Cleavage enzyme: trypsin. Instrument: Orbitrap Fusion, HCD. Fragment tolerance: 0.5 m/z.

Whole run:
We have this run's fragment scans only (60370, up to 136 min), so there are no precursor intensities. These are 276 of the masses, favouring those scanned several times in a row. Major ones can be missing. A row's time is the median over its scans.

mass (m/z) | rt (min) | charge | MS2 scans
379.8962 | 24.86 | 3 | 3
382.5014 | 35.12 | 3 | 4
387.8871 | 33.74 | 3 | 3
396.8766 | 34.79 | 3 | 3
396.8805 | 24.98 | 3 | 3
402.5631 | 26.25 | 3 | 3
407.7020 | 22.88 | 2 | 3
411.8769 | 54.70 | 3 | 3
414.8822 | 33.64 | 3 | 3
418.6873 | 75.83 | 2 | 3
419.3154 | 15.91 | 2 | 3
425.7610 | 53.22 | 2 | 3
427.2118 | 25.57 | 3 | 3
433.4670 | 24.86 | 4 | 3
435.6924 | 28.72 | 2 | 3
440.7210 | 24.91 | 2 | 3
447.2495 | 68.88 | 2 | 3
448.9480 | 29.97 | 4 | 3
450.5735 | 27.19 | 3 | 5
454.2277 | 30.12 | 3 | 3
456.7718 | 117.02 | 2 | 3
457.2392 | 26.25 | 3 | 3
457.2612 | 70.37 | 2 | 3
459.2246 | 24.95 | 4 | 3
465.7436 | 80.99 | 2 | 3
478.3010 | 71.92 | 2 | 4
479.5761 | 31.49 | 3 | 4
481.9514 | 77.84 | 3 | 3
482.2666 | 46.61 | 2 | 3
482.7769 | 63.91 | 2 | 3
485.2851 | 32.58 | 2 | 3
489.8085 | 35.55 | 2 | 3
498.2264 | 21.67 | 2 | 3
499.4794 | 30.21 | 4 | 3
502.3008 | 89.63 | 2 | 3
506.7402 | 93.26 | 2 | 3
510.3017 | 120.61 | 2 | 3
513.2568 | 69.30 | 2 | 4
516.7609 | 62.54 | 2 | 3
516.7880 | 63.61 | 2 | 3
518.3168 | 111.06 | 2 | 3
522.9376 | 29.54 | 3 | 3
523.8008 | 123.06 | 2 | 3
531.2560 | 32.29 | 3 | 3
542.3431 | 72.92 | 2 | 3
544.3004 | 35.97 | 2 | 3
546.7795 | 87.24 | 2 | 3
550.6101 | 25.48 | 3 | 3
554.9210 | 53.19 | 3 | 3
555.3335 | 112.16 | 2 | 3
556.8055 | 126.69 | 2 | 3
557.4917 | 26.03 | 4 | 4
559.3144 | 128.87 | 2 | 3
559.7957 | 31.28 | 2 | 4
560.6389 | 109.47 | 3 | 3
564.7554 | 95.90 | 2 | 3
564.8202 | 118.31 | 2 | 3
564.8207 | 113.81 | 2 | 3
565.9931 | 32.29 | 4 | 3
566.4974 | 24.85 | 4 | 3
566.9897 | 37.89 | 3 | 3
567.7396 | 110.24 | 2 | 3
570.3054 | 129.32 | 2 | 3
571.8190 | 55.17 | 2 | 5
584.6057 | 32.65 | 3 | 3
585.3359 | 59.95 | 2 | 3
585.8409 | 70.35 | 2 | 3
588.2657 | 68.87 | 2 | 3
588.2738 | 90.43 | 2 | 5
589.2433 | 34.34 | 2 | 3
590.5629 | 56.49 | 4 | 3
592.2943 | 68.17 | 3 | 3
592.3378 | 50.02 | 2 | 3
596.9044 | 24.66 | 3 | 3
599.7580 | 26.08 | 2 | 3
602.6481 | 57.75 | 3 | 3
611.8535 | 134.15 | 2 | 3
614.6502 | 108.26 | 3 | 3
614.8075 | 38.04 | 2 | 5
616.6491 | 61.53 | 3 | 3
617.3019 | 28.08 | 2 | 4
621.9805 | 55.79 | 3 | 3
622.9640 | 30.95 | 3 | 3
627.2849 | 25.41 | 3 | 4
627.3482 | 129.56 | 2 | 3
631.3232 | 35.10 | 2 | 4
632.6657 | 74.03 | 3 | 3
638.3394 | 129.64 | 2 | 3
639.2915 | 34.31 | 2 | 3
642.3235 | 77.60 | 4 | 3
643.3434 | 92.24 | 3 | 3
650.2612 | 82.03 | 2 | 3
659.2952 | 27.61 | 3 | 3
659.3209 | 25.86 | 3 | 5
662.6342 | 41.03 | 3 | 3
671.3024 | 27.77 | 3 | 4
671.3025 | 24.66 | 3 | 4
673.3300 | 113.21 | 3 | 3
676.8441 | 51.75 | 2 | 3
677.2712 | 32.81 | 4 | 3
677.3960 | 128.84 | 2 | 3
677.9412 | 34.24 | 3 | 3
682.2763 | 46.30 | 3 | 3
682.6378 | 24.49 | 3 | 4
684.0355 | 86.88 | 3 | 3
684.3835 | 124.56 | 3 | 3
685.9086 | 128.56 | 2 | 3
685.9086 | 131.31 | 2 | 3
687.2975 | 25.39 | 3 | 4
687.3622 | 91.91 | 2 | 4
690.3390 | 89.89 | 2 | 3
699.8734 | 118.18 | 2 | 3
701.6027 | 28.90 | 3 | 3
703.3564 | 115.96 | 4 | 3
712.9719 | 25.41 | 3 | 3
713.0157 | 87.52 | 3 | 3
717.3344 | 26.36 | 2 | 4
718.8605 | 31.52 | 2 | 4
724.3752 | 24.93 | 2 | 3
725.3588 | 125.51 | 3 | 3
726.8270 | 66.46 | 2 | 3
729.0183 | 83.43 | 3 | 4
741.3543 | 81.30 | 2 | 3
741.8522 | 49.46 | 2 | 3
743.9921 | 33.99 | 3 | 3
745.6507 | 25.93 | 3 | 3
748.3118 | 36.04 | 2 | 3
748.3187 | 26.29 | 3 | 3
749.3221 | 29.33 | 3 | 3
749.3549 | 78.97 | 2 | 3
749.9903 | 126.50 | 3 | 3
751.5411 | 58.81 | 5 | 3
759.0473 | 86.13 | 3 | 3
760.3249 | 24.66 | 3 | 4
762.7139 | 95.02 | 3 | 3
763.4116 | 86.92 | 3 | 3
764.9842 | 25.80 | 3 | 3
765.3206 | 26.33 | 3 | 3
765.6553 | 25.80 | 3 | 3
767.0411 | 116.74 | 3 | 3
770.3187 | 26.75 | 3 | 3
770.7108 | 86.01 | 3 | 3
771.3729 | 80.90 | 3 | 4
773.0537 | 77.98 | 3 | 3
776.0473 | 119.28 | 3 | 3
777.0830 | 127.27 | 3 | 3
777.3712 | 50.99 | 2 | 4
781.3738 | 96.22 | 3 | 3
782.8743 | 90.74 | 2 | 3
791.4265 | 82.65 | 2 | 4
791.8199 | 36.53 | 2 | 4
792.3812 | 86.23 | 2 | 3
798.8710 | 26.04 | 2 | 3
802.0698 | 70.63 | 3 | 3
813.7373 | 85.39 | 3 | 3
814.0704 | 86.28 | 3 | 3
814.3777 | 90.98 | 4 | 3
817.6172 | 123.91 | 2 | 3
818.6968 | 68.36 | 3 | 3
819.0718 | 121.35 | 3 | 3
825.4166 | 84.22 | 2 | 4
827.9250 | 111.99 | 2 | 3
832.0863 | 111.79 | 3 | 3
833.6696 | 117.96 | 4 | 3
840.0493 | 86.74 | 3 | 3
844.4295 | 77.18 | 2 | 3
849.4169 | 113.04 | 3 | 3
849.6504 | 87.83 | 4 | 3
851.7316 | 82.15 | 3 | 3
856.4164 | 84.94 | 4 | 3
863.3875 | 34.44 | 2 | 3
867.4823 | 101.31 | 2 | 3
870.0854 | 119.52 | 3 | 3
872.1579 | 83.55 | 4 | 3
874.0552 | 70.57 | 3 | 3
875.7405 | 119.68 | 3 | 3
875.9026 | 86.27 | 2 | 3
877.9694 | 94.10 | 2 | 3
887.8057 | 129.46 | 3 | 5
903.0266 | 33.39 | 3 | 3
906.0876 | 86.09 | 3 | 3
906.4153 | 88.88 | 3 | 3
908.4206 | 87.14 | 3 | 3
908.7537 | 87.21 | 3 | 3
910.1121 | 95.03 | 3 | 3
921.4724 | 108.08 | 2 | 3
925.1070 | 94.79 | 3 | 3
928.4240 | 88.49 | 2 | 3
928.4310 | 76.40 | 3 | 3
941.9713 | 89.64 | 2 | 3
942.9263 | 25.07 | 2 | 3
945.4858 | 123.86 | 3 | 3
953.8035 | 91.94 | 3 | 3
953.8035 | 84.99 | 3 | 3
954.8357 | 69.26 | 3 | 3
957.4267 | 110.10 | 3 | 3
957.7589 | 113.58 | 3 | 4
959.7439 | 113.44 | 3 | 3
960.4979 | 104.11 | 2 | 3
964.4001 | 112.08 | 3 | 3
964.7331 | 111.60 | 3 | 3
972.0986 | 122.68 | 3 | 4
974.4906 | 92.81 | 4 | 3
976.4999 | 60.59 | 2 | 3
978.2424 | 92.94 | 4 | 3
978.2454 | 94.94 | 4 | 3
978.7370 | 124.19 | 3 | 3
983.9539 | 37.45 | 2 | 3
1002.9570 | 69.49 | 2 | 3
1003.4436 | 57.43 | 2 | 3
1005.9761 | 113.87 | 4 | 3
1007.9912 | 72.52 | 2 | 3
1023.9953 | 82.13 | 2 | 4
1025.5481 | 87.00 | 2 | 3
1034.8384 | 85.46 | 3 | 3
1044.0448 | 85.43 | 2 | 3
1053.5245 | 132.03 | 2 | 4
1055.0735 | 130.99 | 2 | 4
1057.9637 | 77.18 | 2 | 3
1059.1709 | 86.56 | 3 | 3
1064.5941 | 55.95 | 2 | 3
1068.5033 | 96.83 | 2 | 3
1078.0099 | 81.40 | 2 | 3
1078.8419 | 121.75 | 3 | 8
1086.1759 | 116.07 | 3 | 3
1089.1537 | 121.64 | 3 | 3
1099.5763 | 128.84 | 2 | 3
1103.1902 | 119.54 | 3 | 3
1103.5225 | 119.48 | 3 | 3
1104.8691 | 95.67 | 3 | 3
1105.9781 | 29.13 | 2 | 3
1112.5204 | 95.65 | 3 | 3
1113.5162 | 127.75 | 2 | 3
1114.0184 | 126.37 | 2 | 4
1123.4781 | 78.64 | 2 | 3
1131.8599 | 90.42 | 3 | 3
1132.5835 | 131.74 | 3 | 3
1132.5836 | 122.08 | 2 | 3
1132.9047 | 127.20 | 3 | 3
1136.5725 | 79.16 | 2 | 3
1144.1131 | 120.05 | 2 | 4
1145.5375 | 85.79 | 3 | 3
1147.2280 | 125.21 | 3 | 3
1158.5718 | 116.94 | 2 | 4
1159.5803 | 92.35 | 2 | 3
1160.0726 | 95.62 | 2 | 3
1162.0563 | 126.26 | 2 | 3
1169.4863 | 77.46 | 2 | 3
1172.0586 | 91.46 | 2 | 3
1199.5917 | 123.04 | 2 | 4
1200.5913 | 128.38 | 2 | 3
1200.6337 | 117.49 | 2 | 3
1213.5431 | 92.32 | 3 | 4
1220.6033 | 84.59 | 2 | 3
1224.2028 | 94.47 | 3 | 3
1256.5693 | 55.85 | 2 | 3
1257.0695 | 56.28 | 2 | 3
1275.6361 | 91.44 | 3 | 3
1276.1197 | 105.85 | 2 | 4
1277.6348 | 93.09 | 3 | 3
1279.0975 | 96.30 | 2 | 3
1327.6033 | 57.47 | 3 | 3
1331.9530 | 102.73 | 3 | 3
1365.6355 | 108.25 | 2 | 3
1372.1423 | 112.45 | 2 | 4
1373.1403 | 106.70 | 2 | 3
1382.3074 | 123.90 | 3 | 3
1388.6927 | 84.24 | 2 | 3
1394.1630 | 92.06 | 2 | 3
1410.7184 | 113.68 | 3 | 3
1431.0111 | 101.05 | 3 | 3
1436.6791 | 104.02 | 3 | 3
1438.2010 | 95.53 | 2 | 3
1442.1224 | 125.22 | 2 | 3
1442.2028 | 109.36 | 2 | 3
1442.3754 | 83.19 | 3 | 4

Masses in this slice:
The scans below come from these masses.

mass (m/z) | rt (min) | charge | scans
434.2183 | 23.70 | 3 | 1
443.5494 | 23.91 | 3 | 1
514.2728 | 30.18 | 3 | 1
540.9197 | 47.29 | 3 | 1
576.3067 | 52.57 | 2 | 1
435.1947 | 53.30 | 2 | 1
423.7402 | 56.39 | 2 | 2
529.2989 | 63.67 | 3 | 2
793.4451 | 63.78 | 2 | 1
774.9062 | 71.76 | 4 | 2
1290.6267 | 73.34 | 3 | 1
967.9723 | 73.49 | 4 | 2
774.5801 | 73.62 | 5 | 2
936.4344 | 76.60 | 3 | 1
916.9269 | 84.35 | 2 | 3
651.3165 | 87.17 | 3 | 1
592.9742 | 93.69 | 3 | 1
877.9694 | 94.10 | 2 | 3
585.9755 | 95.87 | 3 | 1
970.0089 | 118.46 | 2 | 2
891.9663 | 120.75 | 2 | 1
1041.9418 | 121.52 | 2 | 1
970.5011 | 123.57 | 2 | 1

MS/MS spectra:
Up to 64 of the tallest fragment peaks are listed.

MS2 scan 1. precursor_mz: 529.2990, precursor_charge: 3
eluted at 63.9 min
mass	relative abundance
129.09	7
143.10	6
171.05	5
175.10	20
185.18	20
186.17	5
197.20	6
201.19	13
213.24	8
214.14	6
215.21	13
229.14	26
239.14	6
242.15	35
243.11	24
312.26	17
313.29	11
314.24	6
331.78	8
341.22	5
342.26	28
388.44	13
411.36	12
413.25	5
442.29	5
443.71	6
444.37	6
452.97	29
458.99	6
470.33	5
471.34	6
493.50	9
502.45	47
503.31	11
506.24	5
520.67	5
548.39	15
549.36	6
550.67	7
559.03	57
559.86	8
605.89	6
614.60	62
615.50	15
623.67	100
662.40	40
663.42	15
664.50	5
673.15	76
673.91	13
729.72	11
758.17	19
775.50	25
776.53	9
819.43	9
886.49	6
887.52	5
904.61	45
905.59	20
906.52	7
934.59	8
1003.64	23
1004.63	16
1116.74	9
Matched peaks: {"y1 +R": 175.10, "y2 +H": 312.26, "y3 +V": 411.36, "y4 +H": 548.39, "y5 +N": 662.40, "y5(2+)": 331.78, "y6 +I": 775.50, "y6(2+)": 388.44, "y7 +E": 904.61, "y7(2+)": 452.97, "y8 +V": 1003.64, "y8(2+)": 502.45, "y9 +L": 1116.74, "y9(2+)": 559.03, "y10(2+) +E": 623.67, "y11(2+) +V": 673.15, "y12(2+) +L": 729.72, "y13(2+) +G": 758.17, "b2 +AG": 129.09, "b3 +L": 242.15, "b4 +V": 341.22, "b5 +E": 470.33, "y7-18": 886.49, "y8-18(2+)": 493.50, "y10-18(2+)": 614.60, "a5": 442.29, "y4 isotope": 549.36, "y5 isotope": 663.42, "y6 isotope": 776.53, "y7 isotope": 905.59, "y8 isotope": 1004.63}
Call: AGLVELVEINHVHR (confident, 99%)

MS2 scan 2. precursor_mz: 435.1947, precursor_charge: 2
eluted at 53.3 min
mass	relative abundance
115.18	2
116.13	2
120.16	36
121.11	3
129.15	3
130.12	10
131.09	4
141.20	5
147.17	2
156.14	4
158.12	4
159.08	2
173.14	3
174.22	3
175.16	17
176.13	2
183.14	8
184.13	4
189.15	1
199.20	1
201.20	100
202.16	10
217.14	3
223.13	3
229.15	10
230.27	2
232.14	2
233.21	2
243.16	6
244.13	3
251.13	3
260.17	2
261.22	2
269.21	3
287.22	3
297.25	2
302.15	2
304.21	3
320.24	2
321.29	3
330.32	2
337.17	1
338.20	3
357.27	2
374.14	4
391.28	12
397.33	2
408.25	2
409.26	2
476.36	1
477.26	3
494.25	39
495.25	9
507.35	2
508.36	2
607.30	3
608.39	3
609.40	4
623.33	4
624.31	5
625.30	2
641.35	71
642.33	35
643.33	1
Matched peaks: {"y1 +R": 175.16, "y2 +E": 304.21, "y3 +S": 391.28, "y4 +C": 494.25, "y5 +F": 641.35, "b2 +DL": 229.15, "y1-17": 158.12, "y2-17": 287.22, "y4-17": 477.26, "y5-18": 623.33, "y5-17": 624.31, "a2": 201.20, "immonium F": 120.16, "y4 isotope": 495.25, "y5-17 isotope": 625.30, "y5 isotope": 642.33}
Call: DLFCSER (fairly confident, 90%)

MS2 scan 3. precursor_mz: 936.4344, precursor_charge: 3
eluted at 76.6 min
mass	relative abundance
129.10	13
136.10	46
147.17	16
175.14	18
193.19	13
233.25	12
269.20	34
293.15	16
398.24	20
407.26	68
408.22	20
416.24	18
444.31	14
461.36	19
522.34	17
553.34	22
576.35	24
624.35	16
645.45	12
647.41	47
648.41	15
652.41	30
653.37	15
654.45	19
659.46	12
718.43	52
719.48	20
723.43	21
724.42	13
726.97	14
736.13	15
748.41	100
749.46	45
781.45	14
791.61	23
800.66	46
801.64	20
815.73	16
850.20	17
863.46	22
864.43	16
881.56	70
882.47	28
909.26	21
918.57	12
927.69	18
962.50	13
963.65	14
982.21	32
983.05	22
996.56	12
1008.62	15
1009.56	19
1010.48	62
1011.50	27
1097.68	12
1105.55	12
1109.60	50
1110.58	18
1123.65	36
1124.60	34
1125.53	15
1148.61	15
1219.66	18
Matched peaks: {"y1 +R": 175.14, "y4 +NTA": 461.36, "y5 +D": 576.35, "y6 +A": 647.41, "y7 +A": 718.43, "y8 +Y": 881.56, "y9 +E": 1010.48, "y10 +V": 1109.60, "y14(2+)": 815.73, "b7": 781.45, "b12(2+)": 654.45, "b13(2+) +Y": 736.13, "b14(2+) +E": 800.66, "b15(2+) +V": 850.20, "y4-17": 444.31, "b12-18(2+)": 645.45, "b13-18(2+)": 726.97, "b14-18(2+)": 791.61, "immonium Y": 136.10, "y6 isotope": 648.41, "y7 isotope": 719.48, "y8 isotope": 882.47, "y9 isotope": 1011.50, "y10 isotope": 1110.58}
Call: VCYETGKPAQTEYEVVEYAADNTAR (fairly confident, 90%)

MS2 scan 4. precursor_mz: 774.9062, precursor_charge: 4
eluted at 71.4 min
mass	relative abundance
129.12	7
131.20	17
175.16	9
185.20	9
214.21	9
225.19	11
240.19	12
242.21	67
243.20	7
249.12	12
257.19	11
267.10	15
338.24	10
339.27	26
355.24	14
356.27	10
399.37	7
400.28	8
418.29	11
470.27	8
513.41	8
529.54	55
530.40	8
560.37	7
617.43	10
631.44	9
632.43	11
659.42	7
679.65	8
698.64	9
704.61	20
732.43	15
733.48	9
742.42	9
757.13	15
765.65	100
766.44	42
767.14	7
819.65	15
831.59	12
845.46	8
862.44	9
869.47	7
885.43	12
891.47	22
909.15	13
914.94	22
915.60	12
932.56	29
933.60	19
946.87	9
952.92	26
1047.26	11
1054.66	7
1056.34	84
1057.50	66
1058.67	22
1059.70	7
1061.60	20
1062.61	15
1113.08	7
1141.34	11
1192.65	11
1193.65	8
Matched peaks: {"y1 +R": 175.16, "y5": 631.44, "y7 +SI": 831.59, "y9(2+) +PE": 529.54, "y19(2+)": 1056.34, "y19(3+)": 704.61, "y20(2+) +I": 1113.08, "y20(3+)": 742.42, "y21(2+) +G": 1141.34, "y24(3+) +ESS": 862.44, "y26(3+) +AS": 914.94, "b2 +IQ": 242.21, "b3 +I": 355.24, "b5 +AS": 513.41, "y19-18(2+)": 1047.26, "b2-17": 225.19, "b3-17": 338.24, "b18-18(2+)": 932.56, "a2": 214.21, "a9": 845.46}
Call: IQIASESSGIPERPCVLTGTPESIEQAKR (fairly confident, 90%)

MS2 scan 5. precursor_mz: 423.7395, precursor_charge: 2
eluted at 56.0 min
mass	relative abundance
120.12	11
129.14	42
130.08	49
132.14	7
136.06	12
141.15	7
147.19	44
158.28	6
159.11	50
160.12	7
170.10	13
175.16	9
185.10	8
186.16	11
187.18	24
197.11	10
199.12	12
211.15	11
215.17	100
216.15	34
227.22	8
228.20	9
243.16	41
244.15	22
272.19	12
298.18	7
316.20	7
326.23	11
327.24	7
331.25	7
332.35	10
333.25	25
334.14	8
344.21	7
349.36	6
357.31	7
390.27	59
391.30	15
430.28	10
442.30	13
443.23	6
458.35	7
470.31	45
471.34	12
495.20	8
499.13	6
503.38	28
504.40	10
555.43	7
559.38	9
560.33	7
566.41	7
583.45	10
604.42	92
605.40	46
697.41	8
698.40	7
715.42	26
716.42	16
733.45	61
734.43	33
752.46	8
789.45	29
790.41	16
Matched peaks: {"y1 +K": 147.19, "y2 +W": 333.25, "y3 +G": 390.27, "y4 +L": 503.38, "y5 +T": 604.42, "y6 +E": 733.45, "b2 +LE": 243.16, "b3 +T": 344.21, "y1-18": 129.14, "y6-18": 715.42, "b3-18": 326.23, "a2": 215.17, "immonium W": 159.11, "y3 isotope": 391.30, "y4 isotope": 504.40, "y5 isotope": 605.40, "y6 isotope": 734.43}
Call: LETLGWK (confident, 99%)

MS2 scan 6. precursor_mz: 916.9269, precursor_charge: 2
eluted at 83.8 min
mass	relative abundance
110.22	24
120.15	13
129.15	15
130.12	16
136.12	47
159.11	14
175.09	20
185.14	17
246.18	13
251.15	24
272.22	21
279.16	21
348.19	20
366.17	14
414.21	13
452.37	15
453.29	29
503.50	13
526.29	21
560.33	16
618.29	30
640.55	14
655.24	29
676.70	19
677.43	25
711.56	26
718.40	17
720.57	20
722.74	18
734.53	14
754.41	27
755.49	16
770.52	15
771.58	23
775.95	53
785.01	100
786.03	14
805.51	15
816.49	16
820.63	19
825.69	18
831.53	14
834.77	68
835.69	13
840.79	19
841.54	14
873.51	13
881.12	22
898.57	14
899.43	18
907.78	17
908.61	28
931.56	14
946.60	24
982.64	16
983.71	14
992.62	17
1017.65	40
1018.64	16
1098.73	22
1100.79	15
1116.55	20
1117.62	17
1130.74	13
Matched peaks: -
Call: no peptide assigned

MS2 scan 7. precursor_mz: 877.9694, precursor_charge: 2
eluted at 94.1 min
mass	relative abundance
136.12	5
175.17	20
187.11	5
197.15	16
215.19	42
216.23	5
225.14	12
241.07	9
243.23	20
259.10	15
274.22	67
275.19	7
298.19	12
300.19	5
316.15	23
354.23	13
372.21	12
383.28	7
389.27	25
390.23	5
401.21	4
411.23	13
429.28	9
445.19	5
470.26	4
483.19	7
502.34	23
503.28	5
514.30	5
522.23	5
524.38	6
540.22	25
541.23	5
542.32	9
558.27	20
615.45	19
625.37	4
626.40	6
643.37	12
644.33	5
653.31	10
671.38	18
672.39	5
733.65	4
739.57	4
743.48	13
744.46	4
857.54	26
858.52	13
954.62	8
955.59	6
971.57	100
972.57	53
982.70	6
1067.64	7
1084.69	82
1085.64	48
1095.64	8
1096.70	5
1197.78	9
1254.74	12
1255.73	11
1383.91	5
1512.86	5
Matched peaks: {"y1 +R": 175.17, "y2 +V": 274.22, "y3 +D": 389.27, "y4 +L": 502.34, "y5 +I": 615.45, "y6 +Q": 743.48, "y7 +N": 857.54, "y7(2+)": 429.28, "y8 +N": 971.57, "y9 +I": 1084.69, "y10 +L": 1197.78, "y11 +G": 1254.74, "y12 +E": 1383.91, "y13 +E": 1512.86, "b2 +EI": 243.23, "b3 +E": 372.21, "b5 +EG": 558.27, "b6 +L": 671.38, "y8-17": 954.62, "y9-17": 1067.64, "b2-18": 225.14, "b3-18": 354.23, "b4-18": 483.19, "b5-18": 540.22, "b6-18": 653.31, "a2": 215.19, "a6": 643.37, "y3 isotope": 390.23, "y4 isotope": 503.28, "b6 isotope": 672.39, "y6 isotope": 744.46, "y7 isotope": 858.52, "y8-17 isotope": 955.59, "y8 isotope": 972.57, "y9 isotope": 1085.64, "y11 isotope": 1255.73}
Call: EIEEGLINNQILDVR (confident, 99%)

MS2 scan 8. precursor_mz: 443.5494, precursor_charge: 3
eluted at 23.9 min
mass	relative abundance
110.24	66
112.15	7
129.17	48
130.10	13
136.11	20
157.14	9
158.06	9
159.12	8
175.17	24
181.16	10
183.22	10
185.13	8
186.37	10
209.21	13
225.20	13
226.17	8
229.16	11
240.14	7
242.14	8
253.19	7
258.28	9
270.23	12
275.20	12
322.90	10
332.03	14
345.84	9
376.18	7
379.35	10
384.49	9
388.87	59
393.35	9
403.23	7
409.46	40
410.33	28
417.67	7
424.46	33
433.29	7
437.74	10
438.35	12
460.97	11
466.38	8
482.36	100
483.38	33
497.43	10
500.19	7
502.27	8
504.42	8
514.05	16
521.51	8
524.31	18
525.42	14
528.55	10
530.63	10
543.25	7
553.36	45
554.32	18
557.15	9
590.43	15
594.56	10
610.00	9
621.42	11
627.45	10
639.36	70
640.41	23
Matched peaks: {"y1 +R": 175.17, "y3 +YA": 409.46, "y4 +D": 524.31, "y5 +S(+27.99)": 639.36, "y6(2+) +H": 388.87, "y7(2+) +A": 424.46, "b2 +RL": 270.23, "b4 +PD": 482.36, "b5 +A": 553.36, "b6(2+) +H": 345.84, "b7(2+) +S(+27.99)": 403.23, "b8(2+) +D": 460.97, "y1-18": 157.14, "y2-17": 229.16, "b2-17": 253.19, "a1": 129.17, "precursor-18(3+)": 437.74, "immonium H": 110.24, "immonium Y": 136.11, "b4 isotope": 483.38, "b5 isotope": 554.32, "y5 isotope": 640.41}
Call: RLPDAHS(+27.99)DYAR (fairly confident, 90%)

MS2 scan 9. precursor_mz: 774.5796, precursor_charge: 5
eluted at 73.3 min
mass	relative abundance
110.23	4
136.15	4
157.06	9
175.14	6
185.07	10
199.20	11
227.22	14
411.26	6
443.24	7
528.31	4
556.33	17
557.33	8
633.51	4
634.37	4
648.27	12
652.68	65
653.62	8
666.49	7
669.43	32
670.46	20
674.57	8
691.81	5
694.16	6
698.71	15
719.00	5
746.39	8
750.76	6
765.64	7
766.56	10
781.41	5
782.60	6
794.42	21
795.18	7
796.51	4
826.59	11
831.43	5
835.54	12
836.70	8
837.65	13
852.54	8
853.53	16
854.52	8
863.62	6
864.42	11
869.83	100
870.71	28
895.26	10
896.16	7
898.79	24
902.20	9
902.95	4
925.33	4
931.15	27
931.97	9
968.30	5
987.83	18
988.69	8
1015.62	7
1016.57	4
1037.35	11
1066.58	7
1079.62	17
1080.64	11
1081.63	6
Matched peaks: {"y1 +R": 175.14, "y5": 666.49, "y6 +D": 781.41, "y7 +A": 852.54, "y8 +Y": 1015.62, "y13(2+)": 719.00, "y15(2+) +SQ": 826.59, "y16(2+) +H": 895.26, "y18(2+) +GQ": 987.83, "y19(2+) +V": 1037.35, "y22(3+) +GSY": 794.42, "y24(3+) +PE": 869.83, "y26(3+) +PS": 931.15, "b4": 443.24, "b5 +L": 556.33, "b6 +L": 669.43, "b7 +P": 766.56, "b8 +S": 853.53, "b10 +PE": 1079.62, "y18-18(3+)": 652.68, "b8-18": 835.54, "a5": 528.31, "y25(3+) or b17(2+)": 898.79, "immonium H": 110.23, "immonium Y": 136.15, "b5 isotope": 557.33, "b8-18 isotope": 836.70, "b8 isotope": 854.52, "y8 isotope": 1016.57, "b10 isotope": 1080.64}
Call: SFAHLLPSPEPSPEGSYVGQHSQGLGGHYADSYLKR (confident, 99%)

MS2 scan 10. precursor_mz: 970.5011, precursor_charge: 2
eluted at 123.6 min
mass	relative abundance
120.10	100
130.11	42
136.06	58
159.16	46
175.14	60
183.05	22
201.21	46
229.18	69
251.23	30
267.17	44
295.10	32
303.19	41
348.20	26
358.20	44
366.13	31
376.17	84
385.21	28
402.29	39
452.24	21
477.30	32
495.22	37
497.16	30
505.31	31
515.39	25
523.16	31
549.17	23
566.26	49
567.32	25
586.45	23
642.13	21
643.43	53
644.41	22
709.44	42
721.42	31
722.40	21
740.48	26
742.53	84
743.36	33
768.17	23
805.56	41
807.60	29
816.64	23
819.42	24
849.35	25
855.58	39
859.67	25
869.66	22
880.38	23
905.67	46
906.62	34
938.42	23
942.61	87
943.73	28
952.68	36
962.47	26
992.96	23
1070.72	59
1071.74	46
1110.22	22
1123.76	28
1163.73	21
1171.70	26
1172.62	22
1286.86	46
Matched peaks: {"y1 +R": 175.14, "y2 +Q": 303.19, "y3 +V": 402.29, "y4 +L": 515.39, "y5 +Q": 643.43, "y6 +V": 742.53, "y7 +I": 855.58, "y8 +S": 942.61, "y11 +NTQ(+0.98)": 1286.86, "y12(2+) +M": 709.44, "b2 +EV": 229.18, "b3 +F": 376.17, "b4 +F": 523.16, "y3-17": 385.21, "b3-18": 358.20, "b4-18": 505.31, "a2": 201.21, "a3": 348.20, "a6": 740.48, "immonium F": 120.10, "y5 isotope": 644.41, "y6 isotope": 743.36, "y8 isotope": 943.73}
Call: EVFFMNTQ(+0.98)SIVQLVQR (tentative, 50%) or EVFFMN(+0.98)TQSIVQLVQR (tentative, 45%)
These differ only in where the modification sits.

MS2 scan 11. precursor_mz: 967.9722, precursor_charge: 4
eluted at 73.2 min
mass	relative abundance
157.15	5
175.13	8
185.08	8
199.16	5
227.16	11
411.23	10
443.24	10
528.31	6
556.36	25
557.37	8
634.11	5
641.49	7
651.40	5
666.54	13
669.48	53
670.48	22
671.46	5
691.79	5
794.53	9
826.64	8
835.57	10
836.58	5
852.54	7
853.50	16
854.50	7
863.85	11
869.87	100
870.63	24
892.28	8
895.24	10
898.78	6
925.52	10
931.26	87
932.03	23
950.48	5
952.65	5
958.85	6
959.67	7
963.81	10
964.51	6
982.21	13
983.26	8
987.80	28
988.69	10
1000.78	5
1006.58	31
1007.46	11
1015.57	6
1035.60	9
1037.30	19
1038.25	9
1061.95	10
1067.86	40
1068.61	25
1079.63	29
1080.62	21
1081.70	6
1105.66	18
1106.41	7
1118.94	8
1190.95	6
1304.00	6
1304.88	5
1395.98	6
Same neutral mass as scan 9, in a different charge state and at about the same time. The peaks in common include scan 9's y7, y8, y15(2+), y16(2+), y18(2+), y19(2+), y24(3+) and y26(3+).
Matched peaks: {"y1 +R": 175.13, "y5": 666.54, "y7 +AD": 852.54, "y8 +Y": 1015.57, "y11(2+) +GGH": 634.11, "y15(2+)": 826.64, "y16(2+) +H": 895.24, "y18(2+) +GQ": 987.80, "y19(2+) +V": 1037.30, "y19(3+)": 691.79, "y20(2+) +Y": 1118.94, "y24(3+)": 869.87, "y26(2+) +PS": 1395.98, "y26(3+)": 931.26, "y29(3+) +SPE": 1035.60, "y30(3+) +P": 1067.86, "y31(3+) +L": 1105.66, "b4": 443.24, "b5 +L": 556.36, "b6 +L": 669.48, "b8 +PS": 853.50, "b9 +P": 950.48, "b10 +E": 1079.63, "y1-18": 157.15, "b6-18": 651.40, "a5": 528.31, "a6": 641.49, "b8-18 or y7-17": 835.57, "b29(3+) or y28(3+)": 1006.58, "precursor-18(4+)": 963.81, "b5 isotope": 557.37, "b6 isotope": 670.48, "b8 isotope": 854.50, "b10 isotope": 1080.62}
Call: SFAHLLPSPEPSPEGSYVGQHSQGLGGHYADSYLKR (confident, 99%)

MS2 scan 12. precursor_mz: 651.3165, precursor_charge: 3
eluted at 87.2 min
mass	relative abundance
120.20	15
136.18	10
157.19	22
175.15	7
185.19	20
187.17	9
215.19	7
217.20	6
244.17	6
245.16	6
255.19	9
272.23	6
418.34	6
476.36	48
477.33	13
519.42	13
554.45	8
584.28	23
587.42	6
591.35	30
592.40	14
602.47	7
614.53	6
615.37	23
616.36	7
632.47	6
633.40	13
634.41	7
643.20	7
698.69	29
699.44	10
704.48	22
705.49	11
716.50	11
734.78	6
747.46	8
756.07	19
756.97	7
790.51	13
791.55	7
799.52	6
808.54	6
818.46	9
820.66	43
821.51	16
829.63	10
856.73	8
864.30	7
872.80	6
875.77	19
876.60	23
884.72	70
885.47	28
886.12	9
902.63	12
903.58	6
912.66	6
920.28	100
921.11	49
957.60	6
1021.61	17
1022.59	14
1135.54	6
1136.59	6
Matched peaks: {"y1 +R": 175.15, "y2 +P": 272.23, "y4 +GF": 476.36, "y5 +D": 591.35, "y6 +L": 704.48, "y9 +GFL": 1021.61, "y12(2+) +CRN[+0.9840]": 698.69, "y13(2+) +D": 756.07, "y14(2+) +E": 820.66, "y15(2+) +Q": 884.72, "y16(2+) +A": 920.28, "b2 +IA": 185.19, "b10": 1135.54, "y2-17": 255.19, "y7-18": 799.52, "b6-17": 643.20, "a2 or y1-18": 157.19, "immonium F": 120.20, "y4 isotope": 477.33, "y5 isotope": 592.40, "y6 isotope": 705.49, "y9 isotope": 1022.59}
Call: IAQEDCRN[+0.9840]GFLLDGFPR (tentative, 40%)

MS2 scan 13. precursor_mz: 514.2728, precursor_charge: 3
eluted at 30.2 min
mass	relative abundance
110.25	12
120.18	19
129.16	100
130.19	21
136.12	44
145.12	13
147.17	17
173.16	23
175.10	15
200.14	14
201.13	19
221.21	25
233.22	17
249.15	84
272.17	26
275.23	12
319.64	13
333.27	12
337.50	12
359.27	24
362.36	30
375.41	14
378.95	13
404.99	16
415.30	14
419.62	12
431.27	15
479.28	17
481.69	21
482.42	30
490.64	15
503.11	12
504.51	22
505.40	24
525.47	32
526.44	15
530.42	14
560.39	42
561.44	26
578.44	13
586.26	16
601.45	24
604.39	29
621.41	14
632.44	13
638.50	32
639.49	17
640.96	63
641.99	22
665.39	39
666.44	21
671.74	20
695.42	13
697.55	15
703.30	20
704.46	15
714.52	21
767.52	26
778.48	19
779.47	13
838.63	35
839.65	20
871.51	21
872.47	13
Matched peaks: {"y1 +K": 147.17, "y2 +K": 275.23, "y4 +SY": 525.47, "y5 +I": 638.50, "y6 +E": 767.52, "y7 +A": 838.63, "b2 +AK": 200.14, "b6": 604.39, "y1-18": 129.16, "b8-18(2+)": 378.95, "immonium Y": 136.12, "y5 isotope": 639.49, "y7 isotope": 839.65}
Call: AKTACEVAEISYKK (fairly confident, 90%)

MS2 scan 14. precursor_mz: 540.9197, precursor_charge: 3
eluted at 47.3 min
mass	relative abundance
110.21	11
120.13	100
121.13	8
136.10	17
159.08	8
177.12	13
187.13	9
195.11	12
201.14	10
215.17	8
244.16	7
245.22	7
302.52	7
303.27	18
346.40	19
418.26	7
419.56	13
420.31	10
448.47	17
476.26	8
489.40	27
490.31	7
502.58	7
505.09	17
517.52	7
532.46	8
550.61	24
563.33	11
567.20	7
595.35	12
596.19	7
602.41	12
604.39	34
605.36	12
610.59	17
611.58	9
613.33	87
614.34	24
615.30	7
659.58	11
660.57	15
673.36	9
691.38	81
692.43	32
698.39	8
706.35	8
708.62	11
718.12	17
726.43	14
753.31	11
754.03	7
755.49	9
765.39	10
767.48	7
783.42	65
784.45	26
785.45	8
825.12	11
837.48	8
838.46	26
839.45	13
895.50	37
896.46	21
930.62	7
Matched peaks: {"y2 +RK": 303.27, "y3 +D": 418.26, "y4 +A": 489.40, "y5 +D": 604.39, "y6 +S": 691.38, "y6(2+)": 346.40, "y7 +F": 838.46, "y8 +G": 895.50, "y8(2+)": 448.47, "y9(2+) +L": 505.09, "y13(3+)": 476.26, "b2 +HG": 195.11, "b6": 613.33, "b7 +L": 726.43, "b8 +G": 783.42, "b9 +F": 930.62, "b12(2+) +SDA": 602.41, "y6-18": 673.36, "b2-18": 177.12, "b6-18": 595.35, "b8-18": 765.39, "immonium H": 110.21, "immonium F": 120.13, "y4 isotope": 490.31, "y5 isotope": 605.36, "b6 isotope": 614.34, "y6 isotope": 692.43, "b8 isotope": 784.45, "y7 isotope": 839.45, "y8 isotope": 896.46}
Call: HGLCSDLGFSDADRK (fairly confident, 90%)

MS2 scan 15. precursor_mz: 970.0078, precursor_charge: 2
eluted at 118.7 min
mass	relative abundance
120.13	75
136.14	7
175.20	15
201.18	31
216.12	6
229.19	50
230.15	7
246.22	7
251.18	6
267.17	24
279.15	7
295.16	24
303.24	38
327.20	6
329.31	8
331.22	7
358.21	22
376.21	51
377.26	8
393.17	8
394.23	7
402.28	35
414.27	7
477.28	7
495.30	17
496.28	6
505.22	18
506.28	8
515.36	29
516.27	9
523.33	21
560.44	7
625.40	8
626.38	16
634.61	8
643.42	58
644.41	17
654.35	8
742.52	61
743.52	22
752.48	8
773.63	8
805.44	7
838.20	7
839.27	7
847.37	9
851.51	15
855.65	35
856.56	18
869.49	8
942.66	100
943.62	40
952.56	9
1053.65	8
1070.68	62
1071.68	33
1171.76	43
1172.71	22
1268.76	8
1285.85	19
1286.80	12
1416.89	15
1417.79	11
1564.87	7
Matched peaks: {"y1 +R": 175.20, "y2 +Q": 303.24, "y3 +V": 402.28, "y4 +L": 515.36, "y5 +Q": 643.42, "y6 +V": 742.52, "y7 +I": 855.65, "y8 +S": 942.66, "y9 +Q": 1070.68, "y10 +T": 1171.76, "y11 +N": 1285.85, "y12 +M": 1416.89, "b2 +EV": 229.19, "b3 +F": 376.21, "b4 +F": 523.33, "b5 +M": 654.35, "b7 +NT": 869.49, "y5-18": 625.40, "y9-17": 1053.65, "y11-17": 1268.76, "y11-18(2+)": 634.61, "y13-18(2+)": 773.63, "b3-18": 358.21, "b4-18": 505.22, "b7-18": 851.51, "a2": 201.18, "a4": 495.30, "a5 or y5-17": 626.38, "immonium F": 120.13, "b3 isotope": 377.26, "y4 isotope": 516.27, "y5 isotope": 644.41, "y6 isotope": 743.52, "y7 isotope": 856.56, "y8 isotope": 943.62, "y9 isotope": 1071.68, "y10 isotope": 1172.71, "y11 isotope": 1286.80, "y12 isotope": 1417.79}
Call: EVFFMNTQSIVQLVQR (confident, 99%)

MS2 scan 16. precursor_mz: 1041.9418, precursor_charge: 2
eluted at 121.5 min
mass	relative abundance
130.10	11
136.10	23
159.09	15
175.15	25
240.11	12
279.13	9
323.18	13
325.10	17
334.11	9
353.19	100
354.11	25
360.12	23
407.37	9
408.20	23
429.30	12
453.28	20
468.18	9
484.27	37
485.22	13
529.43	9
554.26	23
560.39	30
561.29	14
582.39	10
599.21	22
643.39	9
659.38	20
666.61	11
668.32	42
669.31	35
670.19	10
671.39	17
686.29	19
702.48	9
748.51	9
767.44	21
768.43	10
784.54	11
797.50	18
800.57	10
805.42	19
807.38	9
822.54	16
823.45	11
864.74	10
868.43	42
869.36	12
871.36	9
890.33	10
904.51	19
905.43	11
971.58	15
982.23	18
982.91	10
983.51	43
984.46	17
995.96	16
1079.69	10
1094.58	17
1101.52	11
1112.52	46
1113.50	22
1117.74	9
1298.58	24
Matched peaks: {"y1 +R": 175.15, "y3 +YD": 453.28, "y4 +T": 554.26, "y6 +QD": 797.50, "y7 +A": 868.43, "y8 +D": 983.51, "y9 +E": 1112.52, "y10 +W": 1298.58, "y13(2+) +DSV": 800.57, "b2 +(-17.03)-QQ": 240.11, "b3 +L": 353.19, "b4 +M": 484.27, "b5 +D": 599.21, "b6 +S": 686.29, "b8 +VW": 971.58, "b6-18": 668.32, "b7-18": 767.44, "immonium Y": 136.10, "immonium W": 159.09, "b3 isotope": 354.11, "b4 isotope": 485.22, "y7 isotope": 869.36, "y8 isotope": 984.46, "y9 isotope": 1113.50}
Call: (-17.03)-QQLMDSVWEDAQDTYDR (confident, 99%)

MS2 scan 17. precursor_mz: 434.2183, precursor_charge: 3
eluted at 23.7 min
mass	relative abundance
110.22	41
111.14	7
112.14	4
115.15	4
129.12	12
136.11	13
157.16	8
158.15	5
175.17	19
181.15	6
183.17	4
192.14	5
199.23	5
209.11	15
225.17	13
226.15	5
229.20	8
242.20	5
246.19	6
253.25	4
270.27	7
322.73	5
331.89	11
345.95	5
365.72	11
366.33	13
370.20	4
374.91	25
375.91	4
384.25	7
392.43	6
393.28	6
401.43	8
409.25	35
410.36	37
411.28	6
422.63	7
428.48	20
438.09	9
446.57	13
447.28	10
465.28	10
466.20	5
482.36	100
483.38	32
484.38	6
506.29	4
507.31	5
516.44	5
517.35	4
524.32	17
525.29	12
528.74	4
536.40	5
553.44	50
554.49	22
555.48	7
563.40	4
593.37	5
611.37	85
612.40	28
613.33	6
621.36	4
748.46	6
Against scan 8, the neutral mass is about 27.99 Da lighter. Shared peaks include that scan's b2, b4, b5, b6(2+), y1, y3 and y4. Shifted by that mass, divided by the ion's charge: scan 8's y5 to 611.37, y6(2+) to 374.91, y7(2+) to 410.36.
Matched peaks: {"y1 +R": 175.17, "y2 +A": 246.19, "y3 +Y": 409.25, "y4 +D": 524.32, "y5 +S": 611.37, "y6 +H": 748.46, "y6(2+)": 374.91, "y7(2+) +A": 410.36, "y9(2+) +PD": 516.44, "b2 +RL": 270.27, "b4 +PD": 482.36, "b5 +A": 553.44, "b6(2+) +H": 345.95, "y1-18": 157.16, "y2-17": 229.20, "y4-18": 506.29, "y5-18": 593.37, "y6-18(2+)": 365.72, "y7-18(2+)": 401.43, "b2-17": 253.25, "b4-17": 465.28, "b5-17": 536.40, "a1": 129.12, "precursor-18(3+)": 428.48, "immonium H": 110.22, "immonium Y": 136.11, "b4 isotope": 483.38, "b5 isotope": 554.49, "y5 isotope": 612.40}
Call: RLPDAHSDYAR (confident, 99%)

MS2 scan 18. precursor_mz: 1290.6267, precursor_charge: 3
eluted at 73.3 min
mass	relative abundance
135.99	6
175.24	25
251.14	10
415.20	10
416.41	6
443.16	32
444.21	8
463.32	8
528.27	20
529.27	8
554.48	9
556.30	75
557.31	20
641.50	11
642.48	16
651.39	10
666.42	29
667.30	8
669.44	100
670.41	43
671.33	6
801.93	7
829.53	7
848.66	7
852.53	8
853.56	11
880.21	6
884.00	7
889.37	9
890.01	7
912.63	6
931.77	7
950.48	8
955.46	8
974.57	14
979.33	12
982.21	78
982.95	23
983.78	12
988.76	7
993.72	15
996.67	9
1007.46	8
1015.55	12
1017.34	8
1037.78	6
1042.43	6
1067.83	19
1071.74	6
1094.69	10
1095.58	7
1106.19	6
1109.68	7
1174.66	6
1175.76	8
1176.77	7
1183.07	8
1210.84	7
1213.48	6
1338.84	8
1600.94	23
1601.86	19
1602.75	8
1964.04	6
Matched peaks: {"y1 +R": 175.24, "y5": 666.42, "y7 +AD": 852.53, "y8 +Y": 1015.55, "y30(2+)": 1600.94, "y30(3+)": 1067.83, "b4": 443.16, "b5 +L": 556.30, "b6 +L": 669.44, "b8 +PS": 853.56, "b9 +P": 950.48, "b6-18": 651.39, "a4": 415.20, "a5": 528.27, "a6": 641.50, "immonium Y": 135.99, "b4 isotope": 444.21, "b5 isotope": 557.31, "y5 isotope": 667.30, "b6 isotope": 670.41}
Call: SFAHLLPSPEPSPEGSYVGQHSQGLGGHYADSYLKR with an M+1 precursor (fairly confident, 85%)

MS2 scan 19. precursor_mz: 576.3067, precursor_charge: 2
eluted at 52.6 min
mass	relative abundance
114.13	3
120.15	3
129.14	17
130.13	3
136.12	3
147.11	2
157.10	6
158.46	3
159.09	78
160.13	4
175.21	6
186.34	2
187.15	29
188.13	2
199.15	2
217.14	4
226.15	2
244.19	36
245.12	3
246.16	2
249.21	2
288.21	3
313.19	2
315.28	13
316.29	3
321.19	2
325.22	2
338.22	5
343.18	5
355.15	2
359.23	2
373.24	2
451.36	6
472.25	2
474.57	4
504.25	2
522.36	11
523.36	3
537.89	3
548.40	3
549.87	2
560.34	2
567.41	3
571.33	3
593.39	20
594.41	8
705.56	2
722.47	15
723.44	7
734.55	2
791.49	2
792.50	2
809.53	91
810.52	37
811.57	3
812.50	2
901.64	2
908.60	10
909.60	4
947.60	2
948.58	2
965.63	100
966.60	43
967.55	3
Matched peaks: {"y1 +R": 175.21, "y2 +Y": 338.22, "y3 +L": 451.36, "y4 +A": 522.36, "y5 +A": 593.39, "y6 +E": 722.47, "y7 +S": 809.53, "y8 +V": 908.60, "y9 +G": 965.63, "b2 +SV": 187.15, "b3 +G": 244.19, "b4 +V": 343.18, "y1-18": 157.10, "y2-17": 321.19, "y7-18": 791.49, "y9-18": 947.60, "y9-17": 948.58, "b3-18": 226.15, "b4-18": 325.22, "a2": 159.09, "a4": 315.28, "precursor-18(2+)": 567.41, "immonium Y": 136.12, "y4 isotope": 523.36, "y5 isotope": 594.41, "y6 isotope": 723.44, "y7 isotope": 810.52, "y8 isotope": 909.60, "y9 isotope": 966.60}
Call: SVGVSEAALYR (confident, 99%)

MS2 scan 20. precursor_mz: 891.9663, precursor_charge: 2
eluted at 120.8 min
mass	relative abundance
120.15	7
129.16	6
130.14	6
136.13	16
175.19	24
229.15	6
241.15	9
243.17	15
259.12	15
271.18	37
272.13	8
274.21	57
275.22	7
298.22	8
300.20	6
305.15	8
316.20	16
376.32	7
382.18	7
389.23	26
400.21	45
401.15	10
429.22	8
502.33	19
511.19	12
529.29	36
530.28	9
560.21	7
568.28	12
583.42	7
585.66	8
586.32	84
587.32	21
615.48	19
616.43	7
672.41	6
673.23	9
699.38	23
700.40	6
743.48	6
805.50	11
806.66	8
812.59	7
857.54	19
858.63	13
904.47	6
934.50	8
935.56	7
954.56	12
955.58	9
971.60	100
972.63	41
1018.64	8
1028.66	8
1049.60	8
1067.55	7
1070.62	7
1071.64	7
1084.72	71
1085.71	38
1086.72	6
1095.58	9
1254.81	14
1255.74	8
Against scan 7, this peptide measures about 27.99 Da heavier. Shared peaks include scan 7's y4, y5, y6, y7, y7(2+), y8, y9 and y11. Moved by the same mass: that scan's b2 to 271.18, b3 to 400.21, b5 to 586.32, b6 to 699.38.
Matched peaks: {"y1 +R": 175.19, "y2 +V": 274.21, "y3 +D": 389.23, "y4 +L": 502.33, "y5 +I": 615.48, "y6 +Q": 743.48, "y7 +N": 857.54, "y7(2+)": 429.22, "y8 +N": 971.60, "y9 +I": 1084.72, "y11 +GL": 1254.81, "b2 +(+27.99)-EI": 271.18, "b3 +E": 400.21, "b4 +E": 529.29, "b5 +G": 586.32, "b6 +L": 699.38, "b7 +I": 812.59, "y8-17": 954.56, "y9-17": 1067.55, "b3-18": 382.18, "b4-18": 511.19, "b5-18": 568.28, "a1": 130.14, "a2": 243.17, "b3 isotope": 401.15, "b4 isotope": 530.28, "b5 isotope": 587.32, "y5 isotope": 616.43, "b6 isotope": 700.40, "y7 isotope": 858.63, "y8-17 isotope": 955.58, "y8 isotope": 972.63, "y9 isotope": 1085.71, "y11 isotope": 1255.74}
Call: (+27.99)-EIEEGLINNQILDVR (fairly confident, 90%)

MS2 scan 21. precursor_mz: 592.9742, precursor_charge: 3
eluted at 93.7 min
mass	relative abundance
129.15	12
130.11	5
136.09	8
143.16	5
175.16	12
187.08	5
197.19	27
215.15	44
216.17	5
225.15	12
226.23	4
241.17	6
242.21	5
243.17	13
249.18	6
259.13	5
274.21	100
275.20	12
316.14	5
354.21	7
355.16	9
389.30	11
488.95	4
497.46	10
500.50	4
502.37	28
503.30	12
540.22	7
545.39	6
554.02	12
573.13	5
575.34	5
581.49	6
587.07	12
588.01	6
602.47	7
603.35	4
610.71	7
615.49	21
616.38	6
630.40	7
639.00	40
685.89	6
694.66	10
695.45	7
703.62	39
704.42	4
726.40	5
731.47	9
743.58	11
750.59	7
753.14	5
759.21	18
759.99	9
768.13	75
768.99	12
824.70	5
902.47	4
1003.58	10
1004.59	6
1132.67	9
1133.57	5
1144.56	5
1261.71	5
Matched peaks: -
Call: not identified

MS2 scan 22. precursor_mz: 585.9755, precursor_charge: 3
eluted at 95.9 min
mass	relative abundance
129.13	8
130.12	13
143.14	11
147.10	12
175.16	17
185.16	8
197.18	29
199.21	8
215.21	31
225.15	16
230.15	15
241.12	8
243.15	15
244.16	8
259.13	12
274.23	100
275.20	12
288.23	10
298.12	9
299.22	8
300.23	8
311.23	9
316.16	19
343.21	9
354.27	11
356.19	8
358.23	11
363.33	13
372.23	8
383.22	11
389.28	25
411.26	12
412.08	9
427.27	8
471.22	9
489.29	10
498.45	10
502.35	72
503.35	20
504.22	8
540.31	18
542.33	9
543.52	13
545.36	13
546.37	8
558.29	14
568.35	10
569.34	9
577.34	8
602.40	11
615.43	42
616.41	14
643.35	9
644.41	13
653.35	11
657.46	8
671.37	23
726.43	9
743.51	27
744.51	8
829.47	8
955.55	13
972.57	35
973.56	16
Against scan 7, the neutral mass is about 0.98 Da heavier. The peaks in common include that scan's b5, b6, y1, y2, y3, y4, y5 and y6.
Matched peaks: {"y1 +R": 175.16, "y2 +V": 274.23, "y3 +D": 389.28, "y4 +L": 502.35, "y5 +I": 615.43, "y6 +Q": 743.51, "y8 +NN(+0.98)": 972.57, "y9(2+) +I": 543.52, "b2 +EI": 243.15, "b5 +EEG": 558.29, "b6 +L": 671.37, "y6-17": 726.43, "y8-17": 955.55, "b2-18": 225.15, "b5-18": 540.31, "b6-18": 653.35, "b9-18(2+)": 498.45, "a2": 215.21, "a6": 643.35, "y4 isotope": 503.35, "y5 isotope": 616.41, "y6 isotope": 744.51, "y8 isotope": 973.56}
Call: EIEEGLINN(+0.98)QILDVR (tentative, 50%) or EIEEGLIN(+0.98)NQILDVR (tentative, 40%) or EIEEGLINNQ(+0.98)ILDVR (doubtful, 10%)
These differ only in where the modification sits.

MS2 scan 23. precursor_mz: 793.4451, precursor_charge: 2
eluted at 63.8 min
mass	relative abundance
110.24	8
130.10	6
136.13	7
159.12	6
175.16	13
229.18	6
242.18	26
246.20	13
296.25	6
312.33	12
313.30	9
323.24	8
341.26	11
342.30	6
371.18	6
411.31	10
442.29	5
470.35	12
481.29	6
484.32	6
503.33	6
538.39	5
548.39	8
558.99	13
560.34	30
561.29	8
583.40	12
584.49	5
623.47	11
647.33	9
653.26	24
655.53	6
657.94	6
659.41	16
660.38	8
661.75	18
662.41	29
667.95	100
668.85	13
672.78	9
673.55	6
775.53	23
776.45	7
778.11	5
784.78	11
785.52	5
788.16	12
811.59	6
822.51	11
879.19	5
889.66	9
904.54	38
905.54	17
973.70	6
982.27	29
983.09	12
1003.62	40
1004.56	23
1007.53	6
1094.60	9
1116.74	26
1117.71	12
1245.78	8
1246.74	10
Same neutral mass as scan 1, at another charge and at about the same time. The peaks in common include scan 1's y4, y5, y6, y7, y8, y9, y9(2+) and y10(2+).
Matched peaks: {"y1 +R": 175.16, "y2 +H": 312.33, "y3 +V": 411.31, "y4 +H": 548.39, "y5 +N": 662.41, "y6 +I": 775.53, "y7 +E": 904.54, "y8 +V": 1003.62, "y9 +L": 1116.74, "y9(2+)": 558.99, "y10 +E": 1245.78, "y10(2+)": 623.47, "b3 +AGL": 242.18, "b4 +V": 341.26, "b5 +E": 470.35, "b6 +L": 583.40, "b8 +VE": 811.59, "b4-18": 323.24, "a5": 442.29, "a12": 1246.74, "precursor-18(2+)": 784.78, "immonium H": 110.24, "b6 isotope": 584.49, "y6 isotope": 776.45, "y7 isotope": 905.54, "y8 isotope": 1004.56, "y9 isotope": 1117.71}
Call: AGLVELVEINHVHR (confident, 99%)

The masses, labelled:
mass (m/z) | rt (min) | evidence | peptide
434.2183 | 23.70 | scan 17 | RLPDAHSDYAR
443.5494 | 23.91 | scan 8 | RLPDAHS(+27.99)DYAR
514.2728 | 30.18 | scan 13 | AKTACEVAEISYKK
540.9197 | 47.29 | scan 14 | HGLCSDLGFSDADRK
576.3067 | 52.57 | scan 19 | SVGVSEAALYR
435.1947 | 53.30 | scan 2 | DLFCSER
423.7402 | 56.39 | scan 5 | LETLGWK
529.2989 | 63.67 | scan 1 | AGLVELVEINHVHR
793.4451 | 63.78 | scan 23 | AGLVELVEINHVHR
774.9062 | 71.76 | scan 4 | IQIASESSGIPERPCVLTGTPESIEQAKR
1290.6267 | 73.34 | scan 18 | SFAHLLPSPEPSPEGSYVGQHSQGLGGHYADSYLKR with an M+1 precursor
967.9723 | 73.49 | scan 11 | SFAHLLPSPEPSPEGSYVGQHSQGLGGHYADSYLKR
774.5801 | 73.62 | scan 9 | SFAHLLPSPEPSPEGSYVGQHSQGLGGHYADSYLKR
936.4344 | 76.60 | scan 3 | VCYETGKPAQTEYEVVEYAADNTAR
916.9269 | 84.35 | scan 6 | no label
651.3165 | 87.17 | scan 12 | IAQEDCRN[+0.9840]GFLLDGFPR (only a guess)
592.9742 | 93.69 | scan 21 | no label
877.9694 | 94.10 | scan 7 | EIEEGLINNQILDVR
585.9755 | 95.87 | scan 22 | EIEEGLINN(+0.98)QILDVR (site uncertain)
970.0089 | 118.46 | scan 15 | EVFFMNTQSIVQLVQR
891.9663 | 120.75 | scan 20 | (+27.99)-EIEEGLINNQILDVR
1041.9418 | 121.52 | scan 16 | (-17.03)-QQLMDSVWEDAQDTYDR
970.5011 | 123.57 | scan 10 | EVFFMNTQ(+0.98)SIVQLVQR (site uncertain)